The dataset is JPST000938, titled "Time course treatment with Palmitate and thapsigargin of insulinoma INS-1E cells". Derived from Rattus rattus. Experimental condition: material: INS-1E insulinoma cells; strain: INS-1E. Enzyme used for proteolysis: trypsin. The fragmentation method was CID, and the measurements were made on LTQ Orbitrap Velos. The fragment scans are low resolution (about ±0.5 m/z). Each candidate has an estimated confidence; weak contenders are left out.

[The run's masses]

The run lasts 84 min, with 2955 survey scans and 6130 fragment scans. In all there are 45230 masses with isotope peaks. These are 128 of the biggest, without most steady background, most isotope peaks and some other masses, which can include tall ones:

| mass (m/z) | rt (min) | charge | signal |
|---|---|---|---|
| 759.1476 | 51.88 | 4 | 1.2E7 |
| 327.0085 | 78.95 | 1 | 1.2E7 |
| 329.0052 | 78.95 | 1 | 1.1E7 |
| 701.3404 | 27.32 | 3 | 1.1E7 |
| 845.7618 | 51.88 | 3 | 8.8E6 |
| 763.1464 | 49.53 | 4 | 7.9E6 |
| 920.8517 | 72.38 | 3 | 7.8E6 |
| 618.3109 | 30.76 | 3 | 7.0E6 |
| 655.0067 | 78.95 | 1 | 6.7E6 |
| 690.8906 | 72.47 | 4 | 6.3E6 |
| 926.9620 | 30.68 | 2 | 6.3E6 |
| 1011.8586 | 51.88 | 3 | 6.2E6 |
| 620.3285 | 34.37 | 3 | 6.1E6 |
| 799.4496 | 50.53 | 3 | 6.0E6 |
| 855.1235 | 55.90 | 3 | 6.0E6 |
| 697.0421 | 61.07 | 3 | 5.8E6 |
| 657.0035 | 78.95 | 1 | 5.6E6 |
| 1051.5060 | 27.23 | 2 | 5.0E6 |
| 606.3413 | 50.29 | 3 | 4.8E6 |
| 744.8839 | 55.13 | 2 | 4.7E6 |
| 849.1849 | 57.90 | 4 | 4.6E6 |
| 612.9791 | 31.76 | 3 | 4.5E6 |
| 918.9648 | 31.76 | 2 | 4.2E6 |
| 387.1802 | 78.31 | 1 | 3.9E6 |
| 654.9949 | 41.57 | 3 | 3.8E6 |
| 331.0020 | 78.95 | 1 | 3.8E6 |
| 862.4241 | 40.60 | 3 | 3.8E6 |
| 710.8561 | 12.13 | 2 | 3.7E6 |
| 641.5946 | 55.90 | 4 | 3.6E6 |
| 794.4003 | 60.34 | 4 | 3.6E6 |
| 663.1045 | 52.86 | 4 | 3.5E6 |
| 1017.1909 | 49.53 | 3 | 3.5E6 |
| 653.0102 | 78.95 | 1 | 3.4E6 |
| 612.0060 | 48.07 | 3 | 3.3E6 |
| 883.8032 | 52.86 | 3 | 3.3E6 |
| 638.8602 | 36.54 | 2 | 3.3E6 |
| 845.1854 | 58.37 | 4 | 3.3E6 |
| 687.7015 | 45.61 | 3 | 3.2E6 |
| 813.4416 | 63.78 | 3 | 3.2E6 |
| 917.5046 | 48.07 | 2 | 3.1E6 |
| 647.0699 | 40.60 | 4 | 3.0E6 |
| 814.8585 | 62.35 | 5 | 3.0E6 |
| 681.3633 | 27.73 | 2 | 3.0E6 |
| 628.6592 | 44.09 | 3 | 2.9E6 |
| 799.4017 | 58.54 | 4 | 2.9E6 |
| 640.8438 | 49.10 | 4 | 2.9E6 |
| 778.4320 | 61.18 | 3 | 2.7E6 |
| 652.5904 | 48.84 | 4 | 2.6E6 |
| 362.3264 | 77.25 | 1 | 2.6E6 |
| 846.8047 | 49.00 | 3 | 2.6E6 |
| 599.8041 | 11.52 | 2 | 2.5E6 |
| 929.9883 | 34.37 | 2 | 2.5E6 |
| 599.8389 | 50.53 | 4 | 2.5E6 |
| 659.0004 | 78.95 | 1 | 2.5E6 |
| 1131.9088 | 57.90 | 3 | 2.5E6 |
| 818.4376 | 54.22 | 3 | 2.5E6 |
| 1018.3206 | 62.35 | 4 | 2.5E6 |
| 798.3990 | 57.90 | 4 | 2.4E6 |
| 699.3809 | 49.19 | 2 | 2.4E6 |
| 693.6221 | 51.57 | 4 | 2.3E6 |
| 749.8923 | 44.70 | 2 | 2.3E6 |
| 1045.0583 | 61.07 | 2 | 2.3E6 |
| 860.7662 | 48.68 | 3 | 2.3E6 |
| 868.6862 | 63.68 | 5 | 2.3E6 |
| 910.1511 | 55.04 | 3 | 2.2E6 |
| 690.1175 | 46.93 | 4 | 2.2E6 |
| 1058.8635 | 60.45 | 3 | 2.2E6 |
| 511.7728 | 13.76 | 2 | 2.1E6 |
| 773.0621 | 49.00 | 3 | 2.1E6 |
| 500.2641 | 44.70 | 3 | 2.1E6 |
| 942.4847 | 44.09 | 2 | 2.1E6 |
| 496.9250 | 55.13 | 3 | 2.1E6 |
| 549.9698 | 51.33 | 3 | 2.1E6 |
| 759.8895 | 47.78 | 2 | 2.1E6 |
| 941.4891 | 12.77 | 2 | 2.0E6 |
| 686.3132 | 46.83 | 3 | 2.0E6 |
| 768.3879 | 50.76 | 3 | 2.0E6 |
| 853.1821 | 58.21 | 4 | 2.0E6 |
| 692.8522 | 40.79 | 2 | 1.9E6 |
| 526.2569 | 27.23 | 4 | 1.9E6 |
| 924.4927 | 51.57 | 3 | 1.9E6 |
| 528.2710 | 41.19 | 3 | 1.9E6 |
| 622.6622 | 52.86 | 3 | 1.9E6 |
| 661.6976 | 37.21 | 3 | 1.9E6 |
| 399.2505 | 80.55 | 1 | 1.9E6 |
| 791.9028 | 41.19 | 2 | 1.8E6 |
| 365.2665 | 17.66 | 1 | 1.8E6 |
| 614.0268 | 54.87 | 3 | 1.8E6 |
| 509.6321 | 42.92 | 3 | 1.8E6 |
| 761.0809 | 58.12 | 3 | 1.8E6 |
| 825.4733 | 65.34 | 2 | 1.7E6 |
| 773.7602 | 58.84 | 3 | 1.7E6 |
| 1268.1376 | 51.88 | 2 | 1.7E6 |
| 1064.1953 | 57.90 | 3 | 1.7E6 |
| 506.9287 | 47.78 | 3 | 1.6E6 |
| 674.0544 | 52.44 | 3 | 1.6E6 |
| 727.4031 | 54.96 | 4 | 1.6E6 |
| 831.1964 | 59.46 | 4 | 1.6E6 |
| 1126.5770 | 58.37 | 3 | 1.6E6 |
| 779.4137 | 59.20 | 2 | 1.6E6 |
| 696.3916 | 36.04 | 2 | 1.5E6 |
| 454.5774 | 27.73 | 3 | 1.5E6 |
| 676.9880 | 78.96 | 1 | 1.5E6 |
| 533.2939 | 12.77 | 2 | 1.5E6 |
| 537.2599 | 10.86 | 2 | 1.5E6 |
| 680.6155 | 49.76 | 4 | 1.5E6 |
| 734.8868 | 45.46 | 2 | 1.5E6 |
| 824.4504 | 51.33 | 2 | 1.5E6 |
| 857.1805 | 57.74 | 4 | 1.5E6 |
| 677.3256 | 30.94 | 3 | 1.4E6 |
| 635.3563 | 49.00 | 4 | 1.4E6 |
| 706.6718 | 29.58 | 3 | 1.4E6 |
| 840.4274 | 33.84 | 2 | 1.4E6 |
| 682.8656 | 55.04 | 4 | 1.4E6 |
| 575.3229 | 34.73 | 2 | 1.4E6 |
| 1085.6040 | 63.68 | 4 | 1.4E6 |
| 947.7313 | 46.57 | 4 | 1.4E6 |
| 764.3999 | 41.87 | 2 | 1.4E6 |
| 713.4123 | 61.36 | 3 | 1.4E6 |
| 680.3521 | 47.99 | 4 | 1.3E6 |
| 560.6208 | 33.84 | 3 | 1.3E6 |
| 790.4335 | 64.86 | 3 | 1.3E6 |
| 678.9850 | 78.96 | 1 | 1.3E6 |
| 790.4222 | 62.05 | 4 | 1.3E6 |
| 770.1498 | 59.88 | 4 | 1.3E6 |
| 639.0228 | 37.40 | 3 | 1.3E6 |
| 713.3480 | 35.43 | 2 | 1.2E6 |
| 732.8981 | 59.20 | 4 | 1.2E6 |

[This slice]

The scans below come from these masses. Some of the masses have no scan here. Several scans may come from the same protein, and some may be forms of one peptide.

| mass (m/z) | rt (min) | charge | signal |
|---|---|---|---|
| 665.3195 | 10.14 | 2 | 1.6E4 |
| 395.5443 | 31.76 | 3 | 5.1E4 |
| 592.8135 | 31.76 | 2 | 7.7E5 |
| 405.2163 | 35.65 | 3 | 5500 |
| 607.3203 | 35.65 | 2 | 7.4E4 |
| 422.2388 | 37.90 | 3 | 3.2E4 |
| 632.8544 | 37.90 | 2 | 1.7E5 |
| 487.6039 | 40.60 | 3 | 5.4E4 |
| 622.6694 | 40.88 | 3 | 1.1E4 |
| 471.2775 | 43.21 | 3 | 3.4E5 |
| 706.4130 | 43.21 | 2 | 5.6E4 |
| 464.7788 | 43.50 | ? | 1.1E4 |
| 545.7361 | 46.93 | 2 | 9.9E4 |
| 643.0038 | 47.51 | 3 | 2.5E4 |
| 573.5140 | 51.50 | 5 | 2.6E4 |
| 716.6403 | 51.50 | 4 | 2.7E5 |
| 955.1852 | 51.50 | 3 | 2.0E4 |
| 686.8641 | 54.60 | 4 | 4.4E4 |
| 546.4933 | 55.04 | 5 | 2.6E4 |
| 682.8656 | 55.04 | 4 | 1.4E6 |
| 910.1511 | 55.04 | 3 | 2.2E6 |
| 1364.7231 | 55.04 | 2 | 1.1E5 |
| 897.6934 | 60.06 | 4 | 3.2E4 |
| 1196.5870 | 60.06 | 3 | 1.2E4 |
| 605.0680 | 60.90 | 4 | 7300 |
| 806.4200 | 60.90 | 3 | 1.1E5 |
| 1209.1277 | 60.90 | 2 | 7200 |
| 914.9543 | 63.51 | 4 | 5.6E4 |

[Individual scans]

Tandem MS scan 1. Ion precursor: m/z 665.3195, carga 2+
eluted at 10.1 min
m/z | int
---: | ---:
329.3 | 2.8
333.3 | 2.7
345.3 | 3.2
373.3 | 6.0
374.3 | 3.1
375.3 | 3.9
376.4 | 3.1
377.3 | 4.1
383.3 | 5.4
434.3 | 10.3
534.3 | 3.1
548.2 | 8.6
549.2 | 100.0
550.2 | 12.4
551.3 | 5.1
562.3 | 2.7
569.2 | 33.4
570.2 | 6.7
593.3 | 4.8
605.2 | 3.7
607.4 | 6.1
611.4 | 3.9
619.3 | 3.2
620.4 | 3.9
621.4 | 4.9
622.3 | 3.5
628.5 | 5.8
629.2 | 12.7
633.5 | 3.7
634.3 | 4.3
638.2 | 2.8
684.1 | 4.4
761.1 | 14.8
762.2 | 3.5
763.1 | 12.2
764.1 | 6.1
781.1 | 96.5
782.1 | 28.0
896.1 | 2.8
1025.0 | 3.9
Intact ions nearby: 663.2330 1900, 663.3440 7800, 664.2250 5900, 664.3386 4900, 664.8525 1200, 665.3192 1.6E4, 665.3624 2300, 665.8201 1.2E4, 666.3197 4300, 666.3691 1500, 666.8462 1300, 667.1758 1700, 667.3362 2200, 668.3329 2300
Peak annotations: 383.3: y3+, 434.3: b1+, 549.2: b2+, 550.2: b2+ iso1, 569.2: y5+, 570.2: y5+ iso1, 629.2: b3-NH3+, 761.1: b4+, 762.2: b4+ iso1, 763.1: y7-H2O+, 764.1: y7-H2O+ iso1, 781.1: y7+, 782.1: y7+ iso1
Call: [iTRAQ8plex]-EDPDGEHAR 0.99
Source protein: Heterogeneous nuclear ribonucleoprotein M (Hnrnpm, Q62826, Rattus norvegicus)

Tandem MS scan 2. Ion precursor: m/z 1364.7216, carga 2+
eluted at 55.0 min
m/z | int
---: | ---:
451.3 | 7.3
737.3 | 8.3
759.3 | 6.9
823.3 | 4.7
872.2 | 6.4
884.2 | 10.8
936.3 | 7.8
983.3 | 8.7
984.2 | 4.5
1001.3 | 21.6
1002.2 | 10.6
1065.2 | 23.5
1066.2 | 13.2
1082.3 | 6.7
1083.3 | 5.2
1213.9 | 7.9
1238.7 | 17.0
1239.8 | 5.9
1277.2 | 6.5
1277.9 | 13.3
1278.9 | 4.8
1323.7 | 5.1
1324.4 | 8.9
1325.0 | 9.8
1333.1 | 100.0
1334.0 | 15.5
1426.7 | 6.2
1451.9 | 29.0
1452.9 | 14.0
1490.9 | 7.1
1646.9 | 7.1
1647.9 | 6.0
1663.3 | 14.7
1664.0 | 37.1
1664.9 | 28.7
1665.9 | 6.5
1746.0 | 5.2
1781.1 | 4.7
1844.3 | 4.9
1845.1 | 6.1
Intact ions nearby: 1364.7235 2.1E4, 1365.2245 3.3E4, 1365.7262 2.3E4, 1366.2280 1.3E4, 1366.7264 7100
Peak annotations: 451.3: y1+, 737.3: y4+, 884.2: y5+, 936.3: b6+, 983.3: y6+, 984.2: y6+ iso1, 1238.7: y9+, 1239.8: y9+ iso1, 1277.9: b9+, 1278.9: b9+ iso1, 1451.9: y11+, 1452.9: y11+ iso1, 1490.9: b11+, 1664.0: y13+, 1664.9: y13+ iso1, 1746.0: b14+, 1845.1: b15+
Call: [iTRAQ8plex]-GM[Oxidation]SLNLEPDNVGVVVFGNDK[iTRAQ8plex] 0.99
Source protein: ATP synthase F(1) complex subunit alpha, mitochondrial (Atp5f1a, P15999, Rattus norvegicus)

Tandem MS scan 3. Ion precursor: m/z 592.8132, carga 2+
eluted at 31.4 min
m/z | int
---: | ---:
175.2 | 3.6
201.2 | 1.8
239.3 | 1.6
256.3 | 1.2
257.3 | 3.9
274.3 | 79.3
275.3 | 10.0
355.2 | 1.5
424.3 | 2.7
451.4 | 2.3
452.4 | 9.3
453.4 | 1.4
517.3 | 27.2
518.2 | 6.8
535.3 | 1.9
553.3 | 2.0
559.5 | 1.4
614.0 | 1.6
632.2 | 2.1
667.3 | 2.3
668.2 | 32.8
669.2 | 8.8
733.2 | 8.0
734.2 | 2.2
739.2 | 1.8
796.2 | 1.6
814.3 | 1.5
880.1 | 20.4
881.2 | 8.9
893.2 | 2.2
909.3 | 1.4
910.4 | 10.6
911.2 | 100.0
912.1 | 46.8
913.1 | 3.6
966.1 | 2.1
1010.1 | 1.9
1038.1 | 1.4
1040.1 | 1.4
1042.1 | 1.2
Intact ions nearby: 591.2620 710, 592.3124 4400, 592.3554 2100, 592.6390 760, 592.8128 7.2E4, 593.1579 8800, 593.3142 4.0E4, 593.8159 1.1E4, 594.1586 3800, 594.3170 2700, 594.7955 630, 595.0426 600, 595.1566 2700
Peak annotations: 175.2: y1+, 257.3: y2-NH3+, 274.3: y2+, 424.3: a1+, 452.4: b1+, 453.4: b1+ iso1, 517.3: y5+, 518.2: y5+ iso1, 553.3: b2+, 632.2: y6+, 668.2: b3+, 669.2: b3+ iso1, 733.2: y7+, 734.2: y7+ iso1, 911.2: b6+, 912.1: b6+ iso1
Call: [iTRAQ8plex]-FTDAGDVR 0.99
Source protein: Sortilin-related VPS10 domain containing receptor 2 (Sorcs2, D3ZW09, Rattus norvegicus)

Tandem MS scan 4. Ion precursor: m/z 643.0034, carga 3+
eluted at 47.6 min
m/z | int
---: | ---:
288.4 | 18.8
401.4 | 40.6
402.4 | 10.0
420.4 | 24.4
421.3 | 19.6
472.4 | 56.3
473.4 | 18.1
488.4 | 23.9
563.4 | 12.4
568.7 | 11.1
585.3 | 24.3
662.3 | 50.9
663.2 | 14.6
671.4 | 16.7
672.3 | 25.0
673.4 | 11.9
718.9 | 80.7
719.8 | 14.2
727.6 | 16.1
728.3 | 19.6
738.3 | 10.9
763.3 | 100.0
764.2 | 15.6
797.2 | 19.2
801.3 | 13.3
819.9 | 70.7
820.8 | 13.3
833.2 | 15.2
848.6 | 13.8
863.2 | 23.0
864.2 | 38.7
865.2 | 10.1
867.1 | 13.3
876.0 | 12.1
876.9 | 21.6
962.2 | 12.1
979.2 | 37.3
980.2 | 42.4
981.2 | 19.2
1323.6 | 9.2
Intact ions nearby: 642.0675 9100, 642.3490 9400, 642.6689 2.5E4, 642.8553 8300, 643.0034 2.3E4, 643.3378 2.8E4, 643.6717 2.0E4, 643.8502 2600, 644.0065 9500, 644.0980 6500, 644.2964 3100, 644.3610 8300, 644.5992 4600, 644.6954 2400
Peak annotations: 288.4: y2+, 401.4: y3+ or y7++, 472.4: y4+, 473.4: y4+ iso1, 563.4: b8++, 585.3: y5+, 662.3: b10-H2O++, 671.4: b10++, 672.3: y6+, 673.4: y6+ iso1, 718.9: b11-H2O++, 728.3: b11++, 738.3: b5+, 763.3: b12++, 819.9: b13++, 876.9: b14++, 1323.6: b10-H2O+
Call: [iTRAQ8plex]-TSSTGEEEESLAILR with an M+1 precursor 0.99
Source protein: Guanine nucleotide exchange factor DBS (Mcf2l, Q63406, Rattus norvegicus)

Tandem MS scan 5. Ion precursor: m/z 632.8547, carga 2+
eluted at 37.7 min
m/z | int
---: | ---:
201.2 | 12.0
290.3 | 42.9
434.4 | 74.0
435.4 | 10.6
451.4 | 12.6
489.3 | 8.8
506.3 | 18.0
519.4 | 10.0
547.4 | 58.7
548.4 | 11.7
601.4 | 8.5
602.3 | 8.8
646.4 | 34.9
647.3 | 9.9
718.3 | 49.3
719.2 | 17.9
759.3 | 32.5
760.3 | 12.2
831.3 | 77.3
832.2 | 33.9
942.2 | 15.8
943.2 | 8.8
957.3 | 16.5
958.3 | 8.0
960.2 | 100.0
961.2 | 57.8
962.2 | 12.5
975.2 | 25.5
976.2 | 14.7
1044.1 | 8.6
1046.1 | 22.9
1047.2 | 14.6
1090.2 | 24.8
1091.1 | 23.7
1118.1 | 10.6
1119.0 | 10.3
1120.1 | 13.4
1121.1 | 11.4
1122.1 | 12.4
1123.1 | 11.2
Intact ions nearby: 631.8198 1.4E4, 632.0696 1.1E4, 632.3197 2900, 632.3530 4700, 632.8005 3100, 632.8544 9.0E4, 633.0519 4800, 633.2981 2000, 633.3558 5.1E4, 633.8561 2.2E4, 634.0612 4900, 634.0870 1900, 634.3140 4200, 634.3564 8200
Peak annotations: 290.3: y2+, 434.4: b1+, 435.4: b1+ iso1, 506.3: y4+, 519.4: a2+, 547.4: b2+, 548.4: b2+ iso1, 646.4: b3+, 647.3: b3+ iso1, 718.3: y6+, 719.2: y6+ iso1, 759.3: b4+, 760.3: b4+ iso1, 831.3: y7+, 832.2: y7+ iso1
Call: [iTRAQ8plex]-EIVLSEDR 0.50 / [iTRAQ8plex]-ELVLSEDR 0.50
The sequence fits with Ile and with Leu.
Source protein: Beta-mannosidase (Manba, Q4FZV0, Rattus norvegicus) (or a close relative)

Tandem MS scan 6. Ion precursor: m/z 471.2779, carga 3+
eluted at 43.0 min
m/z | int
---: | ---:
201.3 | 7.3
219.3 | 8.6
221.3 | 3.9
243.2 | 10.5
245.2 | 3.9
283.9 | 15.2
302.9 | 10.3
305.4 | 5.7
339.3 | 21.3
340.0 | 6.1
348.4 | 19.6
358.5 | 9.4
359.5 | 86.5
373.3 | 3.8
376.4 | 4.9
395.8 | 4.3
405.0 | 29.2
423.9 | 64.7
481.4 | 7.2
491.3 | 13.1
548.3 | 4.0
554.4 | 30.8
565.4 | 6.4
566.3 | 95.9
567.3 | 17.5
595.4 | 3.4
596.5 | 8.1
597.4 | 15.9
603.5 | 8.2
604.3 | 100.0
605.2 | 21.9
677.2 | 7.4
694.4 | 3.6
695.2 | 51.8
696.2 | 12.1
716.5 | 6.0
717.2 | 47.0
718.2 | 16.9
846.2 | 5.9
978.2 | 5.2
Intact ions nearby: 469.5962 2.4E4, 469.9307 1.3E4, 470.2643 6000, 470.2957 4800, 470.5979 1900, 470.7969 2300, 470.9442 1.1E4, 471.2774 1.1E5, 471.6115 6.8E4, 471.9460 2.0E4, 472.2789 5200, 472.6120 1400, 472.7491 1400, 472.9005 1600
Peak annotations: 283.9: y2++, 302.9: b3++, 359.5: b4++, 376.4: b1+, 395.8: y4-H2O++, 405.0: y4++, 423.9: b5++, 481.4: b6++, 491.3: b2+, 548.3: y2-H2O+, 566.3: y2+, 567.3: y2+ iso1, 604.3: b3+, 605.2: b3+ iso1, 677.2: y3-H2O+, 695.2: y3+, 696.2: y3+ iso1, 717.2: b4+, 718.2: b4+ iso1
Call: [iTRAQ8plex]-ADILEDK[iTRAQ8plex] 0.90 / [iTRAQ8plex]-ADLLEDK[iTRAQ8plex] 0.10
The sequence fits with Ile and with Leu.
Source protein: Heterogeneous nuclear ribonucleoprotein M (Hnrnpm, Q62826, Rattus norvegicus)

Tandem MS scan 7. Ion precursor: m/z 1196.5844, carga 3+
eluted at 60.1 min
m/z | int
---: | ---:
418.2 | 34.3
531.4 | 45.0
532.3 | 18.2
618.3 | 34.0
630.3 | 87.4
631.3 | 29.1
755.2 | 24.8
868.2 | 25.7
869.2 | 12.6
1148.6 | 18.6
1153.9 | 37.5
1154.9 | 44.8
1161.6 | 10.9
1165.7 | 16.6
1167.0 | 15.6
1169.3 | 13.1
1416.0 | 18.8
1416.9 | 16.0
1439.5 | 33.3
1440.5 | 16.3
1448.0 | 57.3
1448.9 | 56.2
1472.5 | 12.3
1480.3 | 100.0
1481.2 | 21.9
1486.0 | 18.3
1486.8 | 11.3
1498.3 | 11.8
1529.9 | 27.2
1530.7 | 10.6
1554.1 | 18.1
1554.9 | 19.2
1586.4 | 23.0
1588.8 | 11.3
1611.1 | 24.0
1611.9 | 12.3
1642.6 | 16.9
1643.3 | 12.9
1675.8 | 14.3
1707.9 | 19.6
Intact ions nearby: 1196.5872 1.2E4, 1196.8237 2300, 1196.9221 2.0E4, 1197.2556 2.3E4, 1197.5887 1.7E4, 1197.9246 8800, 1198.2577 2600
Peak annotations: 418.2: y3+ or b1+, 531.4: y4+ or b2+, 618.3: y5+, 630.3: b3+, 631.3: b3+ iso1, 755.2: y6+, 868.2: y14++ or y7+, 1486.0: b22++, 1588.8: y13+
Call: [iTRAQ8plex]-LLVPVM[Oxidation]NDC[Carbamidomethyl]YTLLFDQDTNM[Oxidation]LHSIQDR 0.90
Source protein: Ab2-450 (Man2b2, Q7TP34, Rattus norvegicus)

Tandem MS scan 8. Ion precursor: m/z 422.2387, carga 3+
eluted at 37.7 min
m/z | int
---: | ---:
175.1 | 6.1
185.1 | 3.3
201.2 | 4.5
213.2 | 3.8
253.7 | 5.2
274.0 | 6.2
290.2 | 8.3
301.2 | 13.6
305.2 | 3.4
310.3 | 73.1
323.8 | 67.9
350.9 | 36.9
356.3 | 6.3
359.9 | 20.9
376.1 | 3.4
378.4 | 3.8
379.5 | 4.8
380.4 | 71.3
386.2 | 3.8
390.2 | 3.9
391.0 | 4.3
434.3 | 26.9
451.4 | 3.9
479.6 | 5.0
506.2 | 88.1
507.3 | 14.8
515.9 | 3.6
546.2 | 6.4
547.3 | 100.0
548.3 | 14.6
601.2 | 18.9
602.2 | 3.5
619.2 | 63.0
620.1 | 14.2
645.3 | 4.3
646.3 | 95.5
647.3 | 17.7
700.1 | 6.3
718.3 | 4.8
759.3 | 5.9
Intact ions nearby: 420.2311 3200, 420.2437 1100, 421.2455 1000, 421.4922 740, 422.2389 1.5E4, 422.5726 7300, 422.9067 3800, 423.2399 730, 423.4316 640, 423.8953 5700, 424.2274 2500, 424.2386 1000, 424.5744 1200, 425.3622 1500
Peak annotations: 175.1: y1+, 253.7: y4++, 290.2: y2+, 301.2: y5-H2O++, 310.3: y5++, 323.8: b3++, 359.9: y6++, 380.4: b4++, 434.3: b1+, 506.2: y4+, 507.3: y4+ iso1, 547.3: b2+, 548.3: b2+ iso1, 601.2: y5-H2O+, 602.2: y5-H2O+ iso1, 619.2: y5+, 620.1: y5+ iso1, 646.3: b3+, 647.3: b3+ iso1, 718.3: y6+
Call: [iTRAQ8plex]-EIVLSEDR 0.50 / [iTRAQ8plex]-ELVLSEDR 0.50
The sequence fits with Ile and with Leu.
Source protein: Beta-mannosidase (Manba, Q4FZV0, Rattus norvegicus) (or a close relative)

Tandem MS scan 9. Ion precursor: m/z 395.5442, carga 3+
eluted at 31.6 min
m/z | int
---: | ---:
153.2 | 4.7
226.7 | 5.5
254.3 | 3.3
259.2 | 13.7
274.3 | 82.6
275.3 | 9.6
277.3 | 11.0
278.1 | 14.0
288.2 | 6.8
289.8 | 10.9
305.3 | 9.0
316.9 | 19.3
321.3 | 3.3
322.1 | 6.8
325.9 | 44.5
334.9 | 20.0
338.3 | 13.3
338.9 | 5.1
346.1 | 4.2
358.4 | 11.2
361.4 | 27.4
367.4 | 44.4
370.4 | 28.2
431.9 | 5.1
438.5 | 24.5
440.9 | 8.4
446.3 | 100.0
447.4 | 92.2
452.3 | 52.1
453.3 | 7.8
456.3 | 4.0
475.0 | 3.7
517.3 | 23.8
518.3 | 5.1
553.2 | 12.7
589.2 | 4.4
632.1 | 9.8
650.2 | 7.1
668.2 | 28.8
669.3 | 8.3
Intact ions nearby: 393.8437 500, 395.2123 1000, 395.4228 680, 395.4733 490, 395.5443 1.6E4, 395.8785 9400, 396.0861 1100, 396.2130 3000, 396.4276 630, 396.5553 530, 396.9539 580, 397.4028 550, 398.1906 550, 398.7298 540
The same neutral mass as scan 3, in a different charge state and at about the same time. Recurring here: scan 3's b1+, b2+, b3+, y2+, y5+ and y6+.
Peak annotations: 259.2: y5++, 274.3: y2+, 316.9: y6++, 334.9: b3++, 358.4: y7-H2O++, 361.4: b4-H2O++, 367.4: y7++, 370.4: b4++, 446.3: y4+, 452.3: b1+, 453.3: b1+ iso1, 456.3: b6++, 517.3: y5+, 518.3: y5+ iso1, 553.2: b2+, 632.1: y6+, 668.2: b3+, 669.3: b3+ iso1
Call: [iTRAQ8plex]-FTDAGDVR 0.99
Source protein: Sortilin-related VPS10 domain containing receptor 2 (Sorcs2, D3ZW09, Rattus norvegicus)

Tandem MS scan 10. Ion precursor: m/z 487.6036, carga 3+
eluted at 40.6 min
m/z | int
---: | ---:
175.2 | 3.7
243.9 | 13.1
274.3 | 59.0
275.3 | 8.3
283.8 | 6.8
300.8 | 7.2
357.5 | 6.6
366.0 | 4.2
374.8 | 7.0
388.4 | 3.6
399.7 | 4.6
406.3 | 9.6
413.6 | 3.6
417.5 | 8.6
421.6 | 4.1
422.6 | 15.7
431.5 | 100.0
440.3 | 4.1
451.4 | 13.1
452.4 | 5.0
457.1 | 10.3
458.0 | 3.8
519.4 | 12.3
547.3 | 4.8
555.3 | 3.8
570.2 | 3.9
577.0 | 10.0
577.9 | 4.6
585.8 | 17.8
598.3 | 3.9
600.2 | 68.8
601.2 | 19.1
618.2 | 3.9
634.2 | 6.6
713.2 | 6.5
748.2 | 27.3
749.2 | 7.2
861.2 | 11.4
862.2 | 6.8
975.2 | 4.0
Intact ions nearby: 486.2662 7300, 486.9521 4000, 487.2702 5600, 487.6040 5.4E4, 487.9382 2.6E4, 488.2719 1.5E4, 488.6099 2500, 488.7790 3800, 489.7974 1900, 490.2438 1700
Peak annotations: 175.2: y1+, 243.9: y4++, 274.3: y2+, 300.8: y5++, 406.3: b1+, 422.6: b5-H2O++ or b5-NH3++, 431.5: b5++, 519.4: b2+ or y9-H2O++, 600.2: y5+, 601.2: y5+ iso1, 634.2: b3+, 713.2: y6+, 748.2: b4+, 749.2: b4+ iso1, 861.2: b5+, 862.2: b5+ iso1
Call: [iTRAQ8plex]-TLDNLNPDVR 0.99
Source protein: Transcription initiation factor TFIID subunit 2 (Taf2, F1LNY6, Rattus norvegicus)

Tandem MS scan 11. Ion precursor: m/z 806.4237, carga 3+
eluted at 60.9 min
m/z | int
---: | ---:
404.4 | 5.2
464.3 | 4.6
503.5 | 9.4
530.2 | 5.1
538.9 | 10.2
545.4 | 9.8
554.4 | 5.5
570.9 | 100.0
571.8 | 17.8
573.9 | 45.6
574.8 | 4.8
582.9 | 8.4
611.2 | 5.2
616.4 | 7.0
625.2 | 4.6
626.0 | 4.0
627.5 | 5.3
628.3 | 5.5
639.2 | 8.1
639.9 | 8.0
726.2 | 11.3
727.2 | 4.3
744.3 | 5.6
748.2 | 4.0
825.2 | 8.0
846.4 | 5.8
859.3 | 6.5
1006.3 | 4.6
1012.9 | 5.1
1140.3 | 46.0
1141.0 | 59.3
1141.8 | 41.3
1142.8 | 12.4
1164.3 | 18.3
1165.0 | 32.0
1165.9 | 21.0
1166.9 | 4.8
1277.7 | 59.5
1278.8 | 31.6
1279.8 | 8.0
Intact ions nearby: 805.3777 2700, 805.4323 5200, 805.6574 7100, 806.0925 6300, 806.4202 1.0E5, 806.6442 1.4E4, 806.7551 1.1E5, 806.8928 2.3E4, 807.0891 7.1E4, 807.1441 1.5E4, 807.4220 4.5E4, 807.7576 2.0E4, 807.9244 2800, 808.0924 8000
Peak annotations: 464.3: y4+, 503.5: b6++ or b2+, 570.9: y10++, 582.9: b8++, 611.2: y5+, 616.4: b3+, 627.5: y11++, 639.2: b9++, 726.2: y6+, 727.2: y6+ iso1, 744.3: b4+, 825.2: y7+, 846.4: b13++, 859.3: b5+, 1006.3: b6+, 1012.9: b16++, 1140.3: y10+, 1164.3: b8+, 1277.7: b9+, 1278.8: b9+ iso1
Call: [iTRAQ8plex]-VVLQDFTGIPAM[Oxidation]VDFAAM[Oxidation]R 0.99
Source protein: Iron-responsive element-binding protein 2 (Ireb2, Q62751, Rattus norvegicus)

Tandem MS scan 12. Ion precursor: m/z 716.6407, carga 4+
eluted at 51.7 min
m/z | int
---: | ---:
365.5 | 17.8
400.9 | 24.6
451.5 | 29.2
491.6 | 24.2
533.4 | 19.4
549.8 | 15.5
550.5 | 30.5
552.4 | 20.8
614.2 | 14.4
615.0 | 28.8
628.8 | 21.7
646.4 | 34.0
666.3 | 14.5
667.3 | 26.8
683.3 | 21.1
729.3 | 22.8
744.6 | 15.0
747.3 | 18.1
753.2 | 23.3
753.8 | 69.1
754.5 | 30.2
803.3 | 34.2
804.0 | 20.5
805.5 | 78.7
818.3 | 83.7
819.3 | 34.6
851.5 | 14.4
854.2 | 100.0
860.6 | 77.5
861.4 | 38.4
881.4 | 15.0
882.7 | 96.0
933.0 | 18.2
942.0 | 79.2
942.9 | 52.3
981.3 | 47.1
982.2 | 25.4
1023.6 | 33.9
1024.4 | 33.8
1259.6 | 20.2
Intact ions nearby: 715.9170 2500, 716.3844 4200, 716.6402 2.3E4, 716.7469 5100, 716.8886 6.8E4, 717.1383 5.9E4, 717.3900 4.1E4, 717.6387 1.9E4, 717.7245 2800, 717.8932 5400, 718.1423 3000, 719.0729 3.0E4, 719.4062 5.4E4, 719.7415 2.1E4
Peak annotations: 451.5: y1+, 533.4: b2+, 549.8: y4++, 552.4: y2+, 646.4: b3+, 666.3: y3+, 729.3: b4-H2O+, 747.3: b4+, 803.3: y8++, 818.3: b5+, 819.3: b5+ iso1, 851.5: y9-H2O++, 860.6: y9++, 933.0: y10-H2O++, 942.0: y10++, 981.3: b6+, 982.2: b6+ iso1, 1023.6: y11++, 1259.6: b8+
Call: [iTRAQ8plex]-DLLTAYYDVDYEK[iTRAQ8plex]NTK[iTRAQ8plex] 0.99
Source protein: Protein disulfide-isomerase A3 (Pdia3, P11598, Rattus norvegicus)

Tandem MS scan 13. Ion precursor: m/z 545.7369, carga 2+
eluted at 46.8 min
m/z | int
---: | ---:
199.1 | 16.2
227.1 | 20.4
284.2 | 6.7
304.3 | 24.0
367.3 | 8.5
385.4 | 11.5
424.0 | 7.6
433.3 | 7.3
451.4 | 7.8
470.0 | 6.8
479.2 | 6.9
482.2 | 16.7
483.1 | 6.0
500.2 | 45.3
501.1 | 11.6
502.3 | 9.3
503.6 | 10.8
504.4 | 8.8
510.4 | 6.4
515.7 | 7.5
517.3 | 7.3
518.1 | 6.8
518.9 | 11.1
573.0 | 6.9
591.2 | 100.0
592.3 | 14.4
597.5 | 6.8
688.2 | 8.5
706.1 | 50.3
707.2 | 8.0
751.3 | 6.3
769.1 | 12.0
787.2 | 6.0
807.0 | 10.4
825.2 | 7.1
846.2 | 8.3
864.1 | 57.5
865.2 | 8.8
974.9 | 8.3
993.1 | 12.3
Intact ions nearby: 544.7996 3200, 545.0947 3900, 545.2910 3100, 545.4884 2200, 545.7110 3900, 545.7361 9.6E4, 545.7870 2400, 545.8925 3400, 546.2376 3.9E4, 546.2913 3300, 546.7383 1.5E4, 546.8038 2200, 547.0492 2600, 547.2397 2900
Peak annotations: no assignments
Call: no peptide assigned

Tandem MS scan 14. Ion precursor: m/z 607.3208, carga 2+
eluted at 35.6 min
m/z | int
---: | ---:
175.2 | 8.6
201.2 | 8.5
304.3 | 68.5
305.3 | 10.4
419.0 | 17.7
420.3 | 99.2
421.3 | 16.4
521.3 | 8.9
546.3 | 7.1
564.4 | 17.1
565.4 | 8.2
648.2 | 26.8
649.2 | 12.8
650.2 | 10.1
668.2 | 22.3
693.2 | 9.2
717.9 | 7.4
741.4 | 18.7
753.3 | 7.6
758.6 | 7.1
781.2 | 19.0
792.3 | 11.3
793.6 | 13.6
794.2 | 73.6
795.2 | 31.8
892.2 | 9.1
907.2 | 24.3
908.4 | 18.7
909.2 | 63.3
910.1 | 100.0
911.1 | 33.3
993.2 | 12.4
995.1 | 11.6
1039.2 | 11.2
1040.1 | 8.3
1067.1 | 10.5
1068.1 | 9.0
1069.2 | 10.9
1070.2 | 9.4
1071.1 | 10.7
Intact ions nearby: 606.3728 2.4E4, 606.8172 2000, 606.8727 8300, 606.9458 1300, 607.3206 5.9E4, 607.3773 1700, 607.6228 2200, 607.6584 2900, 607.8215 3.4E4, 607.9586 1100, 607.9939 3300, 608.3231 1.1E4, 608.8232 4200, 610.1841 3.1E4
Peak annotations: 175.2: y1+, 304.3: y2+, 420.3: b1+, 421.3: b1+ iso1, 521.3: b2+, 546.3: y4+, 668.2: b3+, 693.2: y5+, 753.3: a4+, 781.2: b4+, 794.2: y6+, 795.2: y6+ iso1, 892.2: b5-H2O+, 910.1: b5+, 911.1: b5+ iso1, 1039.2: b6+, 1040.1: b6+ iso1
Call: [iTRAQ8plex]-DTFIEER 0.99
Source protein: CTTNBP2 N-terminal like (Cttnbp2nl, A0ABK0LXY2, Rattus norvegicus)

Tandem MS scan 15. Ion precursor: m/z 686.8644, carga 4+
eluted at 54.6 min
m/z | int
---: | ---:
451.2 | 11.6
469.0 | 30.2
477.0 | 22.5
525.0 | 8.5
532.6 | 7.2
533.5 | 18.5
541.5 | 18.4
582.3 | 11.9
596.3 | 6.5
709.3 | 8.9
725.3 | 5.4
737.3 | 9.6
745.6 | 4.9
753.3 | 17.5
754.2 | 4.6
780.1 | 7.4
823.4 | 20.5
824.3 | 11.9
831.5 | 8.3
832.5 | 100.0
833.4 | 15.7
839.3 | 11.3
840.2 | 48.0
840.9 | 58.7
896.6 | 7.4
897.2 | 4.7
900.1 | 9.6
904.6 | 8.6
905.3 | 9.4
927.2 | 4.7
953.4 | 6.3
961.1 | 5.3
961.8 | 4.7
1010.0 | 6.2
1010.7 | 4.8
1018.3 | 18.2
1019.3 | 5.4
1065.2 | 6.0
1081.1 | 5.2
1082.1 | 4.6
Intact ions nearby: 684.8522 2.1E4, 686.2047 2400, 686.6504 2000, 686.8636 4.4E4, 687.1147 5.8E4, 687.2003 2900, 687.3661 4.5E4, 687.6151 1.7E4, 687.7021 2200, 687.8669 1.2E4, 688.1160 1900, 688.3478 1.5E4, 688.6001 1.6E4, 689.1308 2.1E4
Peak annotations: 451.2: y1+, 525.0: b2+, 725.3: b4+, 737.3: y4+, 832.5: y13++, 839.3: b5+, 897.2: y14++, 953.4: y15++, 1010.7: y16++
Call: [iTRAQ8plex]-GM[Dioxidation]SLNLEPDNVGVVVFGNDK[iTRAQ8plex] 0.35
Source protein: ATP synthase F(1) complex subunit alpha, mitochondrial (Atp5f1a, P15999, Rattus norvegicus), if the peptide is right

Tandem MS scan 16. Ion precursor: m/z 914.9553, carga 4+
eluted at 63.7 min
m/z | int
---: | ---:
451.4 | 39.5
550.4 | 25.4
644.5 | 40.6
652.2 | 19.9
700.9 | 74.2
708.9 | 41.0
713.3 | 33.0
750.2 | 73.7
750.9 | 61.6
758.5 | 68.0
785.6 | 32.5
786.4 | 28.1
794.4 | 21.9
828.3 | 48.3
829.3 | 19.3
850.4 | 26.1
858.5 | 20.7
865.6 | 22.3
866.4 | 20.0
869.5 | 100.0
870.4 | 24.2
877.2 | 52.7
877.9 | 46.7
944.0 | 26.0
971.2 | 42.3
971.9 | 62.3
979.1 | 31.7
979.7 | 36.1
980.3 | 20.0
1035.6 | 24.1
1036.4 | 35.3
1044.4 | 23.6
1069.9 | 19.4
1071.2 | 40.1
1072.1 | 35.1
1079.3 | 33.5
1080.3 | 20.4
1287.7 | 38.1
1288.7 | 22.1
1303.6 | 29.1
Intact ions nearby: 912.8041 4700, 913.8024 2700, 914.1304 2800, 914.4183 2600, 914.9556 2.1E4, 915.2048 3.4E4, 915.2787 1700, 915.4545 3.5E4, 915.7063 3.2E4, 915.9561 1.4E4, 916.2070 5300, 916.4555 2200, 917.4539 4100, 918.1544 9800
Peak annotations: 451.4: y1+, 550.4: y2+, 713.3: y3+, 828.3: y4+, 829.3: y4+ iso1, 979.7: y14++, 1044.4: y15++, 1079.3: y16++, 1287.7: b8+, 1288.7: b8+ iso1
Call: [iTRAQ8plex]-DVQNTFYDIVAEFGPM[Dioxidation]EHTQAVDYVK[iTRAQ8plex] 0.35
Source protein: NADPH--cytochrome P450 reductase (Por, P00388, Rattus norvegicus), if the peptide is right

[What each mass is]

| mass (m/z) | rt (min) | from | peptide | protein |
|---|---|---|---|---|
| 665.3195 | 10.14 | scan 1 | [iTRAQ8plex]-EDPDGEHAR | Hnrnpm |
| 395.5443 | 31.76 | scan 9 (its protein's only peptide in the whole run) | [iTRAQ8plex]-FTDAGDVR | Sorcs2 (rests on one peptide) |
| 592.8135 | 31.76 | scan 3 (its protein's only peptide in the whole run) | [iTRAQ8plex]-FTDAGDVR | Sorcs2 (rests on one peptide) |
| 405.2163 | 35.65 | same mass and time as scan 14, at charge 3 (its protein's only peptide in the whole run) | [iTRAQ8plex]-DTFIEER | Cttnbp2nl (rests on one peptide) |
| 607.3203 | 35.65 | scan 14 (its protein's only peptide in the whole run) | [iTRAQ8plex]-DTFIEER | Cttnbp2nl (rests on one peptide) |
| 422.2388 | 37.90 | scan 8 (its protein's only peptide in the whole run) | [iTRAQ8plex]-EIVLSEDR (I or L uncertain) | Manba (or a close relative) (rests on one peptide) |
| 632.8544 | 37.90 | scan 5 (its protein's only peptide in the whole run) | [iTRAQ8plex]-EIVLSEDR (I or L uncertain) | Manba (or a close relative) (rests on one peptide) |
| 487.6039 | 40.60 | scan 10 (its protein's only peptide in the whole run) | [iTRAQ8plex]-TLDNLNPDVR | Taf2 (rests on one peptide) |
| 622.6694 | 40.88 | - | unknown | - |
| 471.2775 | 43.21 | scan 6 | [iTRAQ8plex]-ADILEDK[iTRAQ8plex] | Hnrnpm |
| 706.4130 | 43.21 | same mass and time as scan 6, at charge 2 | [iTRAQ8plex]-ADILEDK[iTRAQ8plex] | Hnrnpm |
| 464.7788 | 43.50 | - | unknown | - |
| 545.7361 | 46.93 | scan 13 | unknown | - |
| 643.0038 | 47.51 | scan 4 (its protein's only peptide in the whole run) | [iTRAQ8plex]-TSSTGEEEESLAILR with an M+1 precursor | Mcf2l (rests on one peptide) |
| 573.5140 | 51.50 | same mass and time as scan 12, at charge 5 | [iTRAQ8plex]-DLLTAYYDVDYEK[iTRAQ8plex]NTK[iTRAQ8plex] | Pdia3 |
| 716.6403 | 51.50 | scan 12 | [iTRAQ8plex]-DLLTAYYDVDYEK[iTRAQ8plex]NTK[iTRAQ8plex] | Pdia3 |
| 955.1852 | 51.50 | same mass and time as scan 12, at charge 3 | [iTRAQ8plex]-DLLTAYYDVDYEK[iTRAQ8plex]NTK[iTRAQ8plex] | Pdia3 |
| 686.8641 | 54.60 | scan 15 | [iTRAQ8plex]-GM[Dioxidation]SLNLEPDNVGVVVFGNDK[iTRAQ8plex] (only a guess) | Atp5f1a, if the peptide is right |
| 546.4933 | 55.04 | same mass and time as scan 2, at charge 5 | [iTRAQ8plex]-GM[Oxidation]SLNLEPDNVGVVVFGNDK[iTRAQ8plex] | Atp5f1a |
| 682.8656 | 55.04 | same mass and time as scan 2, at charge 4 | [iTRAQ8plex]-GM[Oxidation]SLNLEPDNVGVVVFGNDK[iTRAQ8plex] | Atp5f1a |
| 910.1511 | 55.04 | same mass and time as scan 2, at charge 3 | [iTRAQ8plex]-GM[Oxidation]SLNLEPDNVGVVVFGNDK[iTRAQ8plex] | Atp5f1a |
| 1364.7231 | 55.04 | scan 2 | [iTRAQ8plex]-GM[Oxidation]SLNLEPDNVGVVVFGNDK[iTRAQ8plex] | Atp5f1a |
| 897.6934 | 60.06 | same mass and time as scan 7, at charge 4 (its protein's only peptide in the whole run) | [iTRAQ8plex]-LLVPVM[Oxidation]NDC[Carbamidomethyl]YTLLFDQDTNM[Oxidation]LHSIQDR | Man2b2 (rests on one peptide) |
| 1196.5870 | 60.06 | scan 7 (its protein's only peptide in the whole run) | [iTRAQ8plex]-LLVPVM[Oxidation]NDC[Carbamidomethyl]YTLLFDQDTNM[Oxidation]LHSIQDR | Man2b2 (rests on one peptide) |
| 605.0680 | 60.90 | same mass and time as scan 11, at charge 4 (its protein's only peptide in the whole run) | [iTRAQ8plex]-VVLQDFTGIPAM[Oxidation]VDFAAM[Oxidation]R | Ireb2 (rests on one peptide) |
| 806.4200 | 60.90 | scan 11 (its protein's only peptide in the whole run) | [iTRAQ8plex]-VVLQDFTGIPAM[Oxidation]VDFAAM[Oxidation]R | Ireb2 (rests on one peptide) |
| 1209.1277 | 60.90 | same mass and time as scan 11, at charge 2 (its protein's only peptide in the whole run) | [iTRAQ8plex]-VVLQDFTGIPAM[Oxidation]VDFAAM[Oxidation]R | Ireb2 (rests on one peptide) |
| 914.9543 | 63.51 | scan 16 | [iTRAQ8plex]-DVQNTFYDIVAEFGPM[Dioxidation]EHTQAVDYVK[iTRAQ8plex] (only a guess) | Por, if the peptide is right |

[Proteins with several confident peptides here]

- Scans 1 and 6: 2 peptides of Heterogeneous nuclear ribonucleoprotein M (Hnrnpm, Q62826, Rattus norvegicus). These scans cover residues 145-153 and 193-199 of its 690 residues.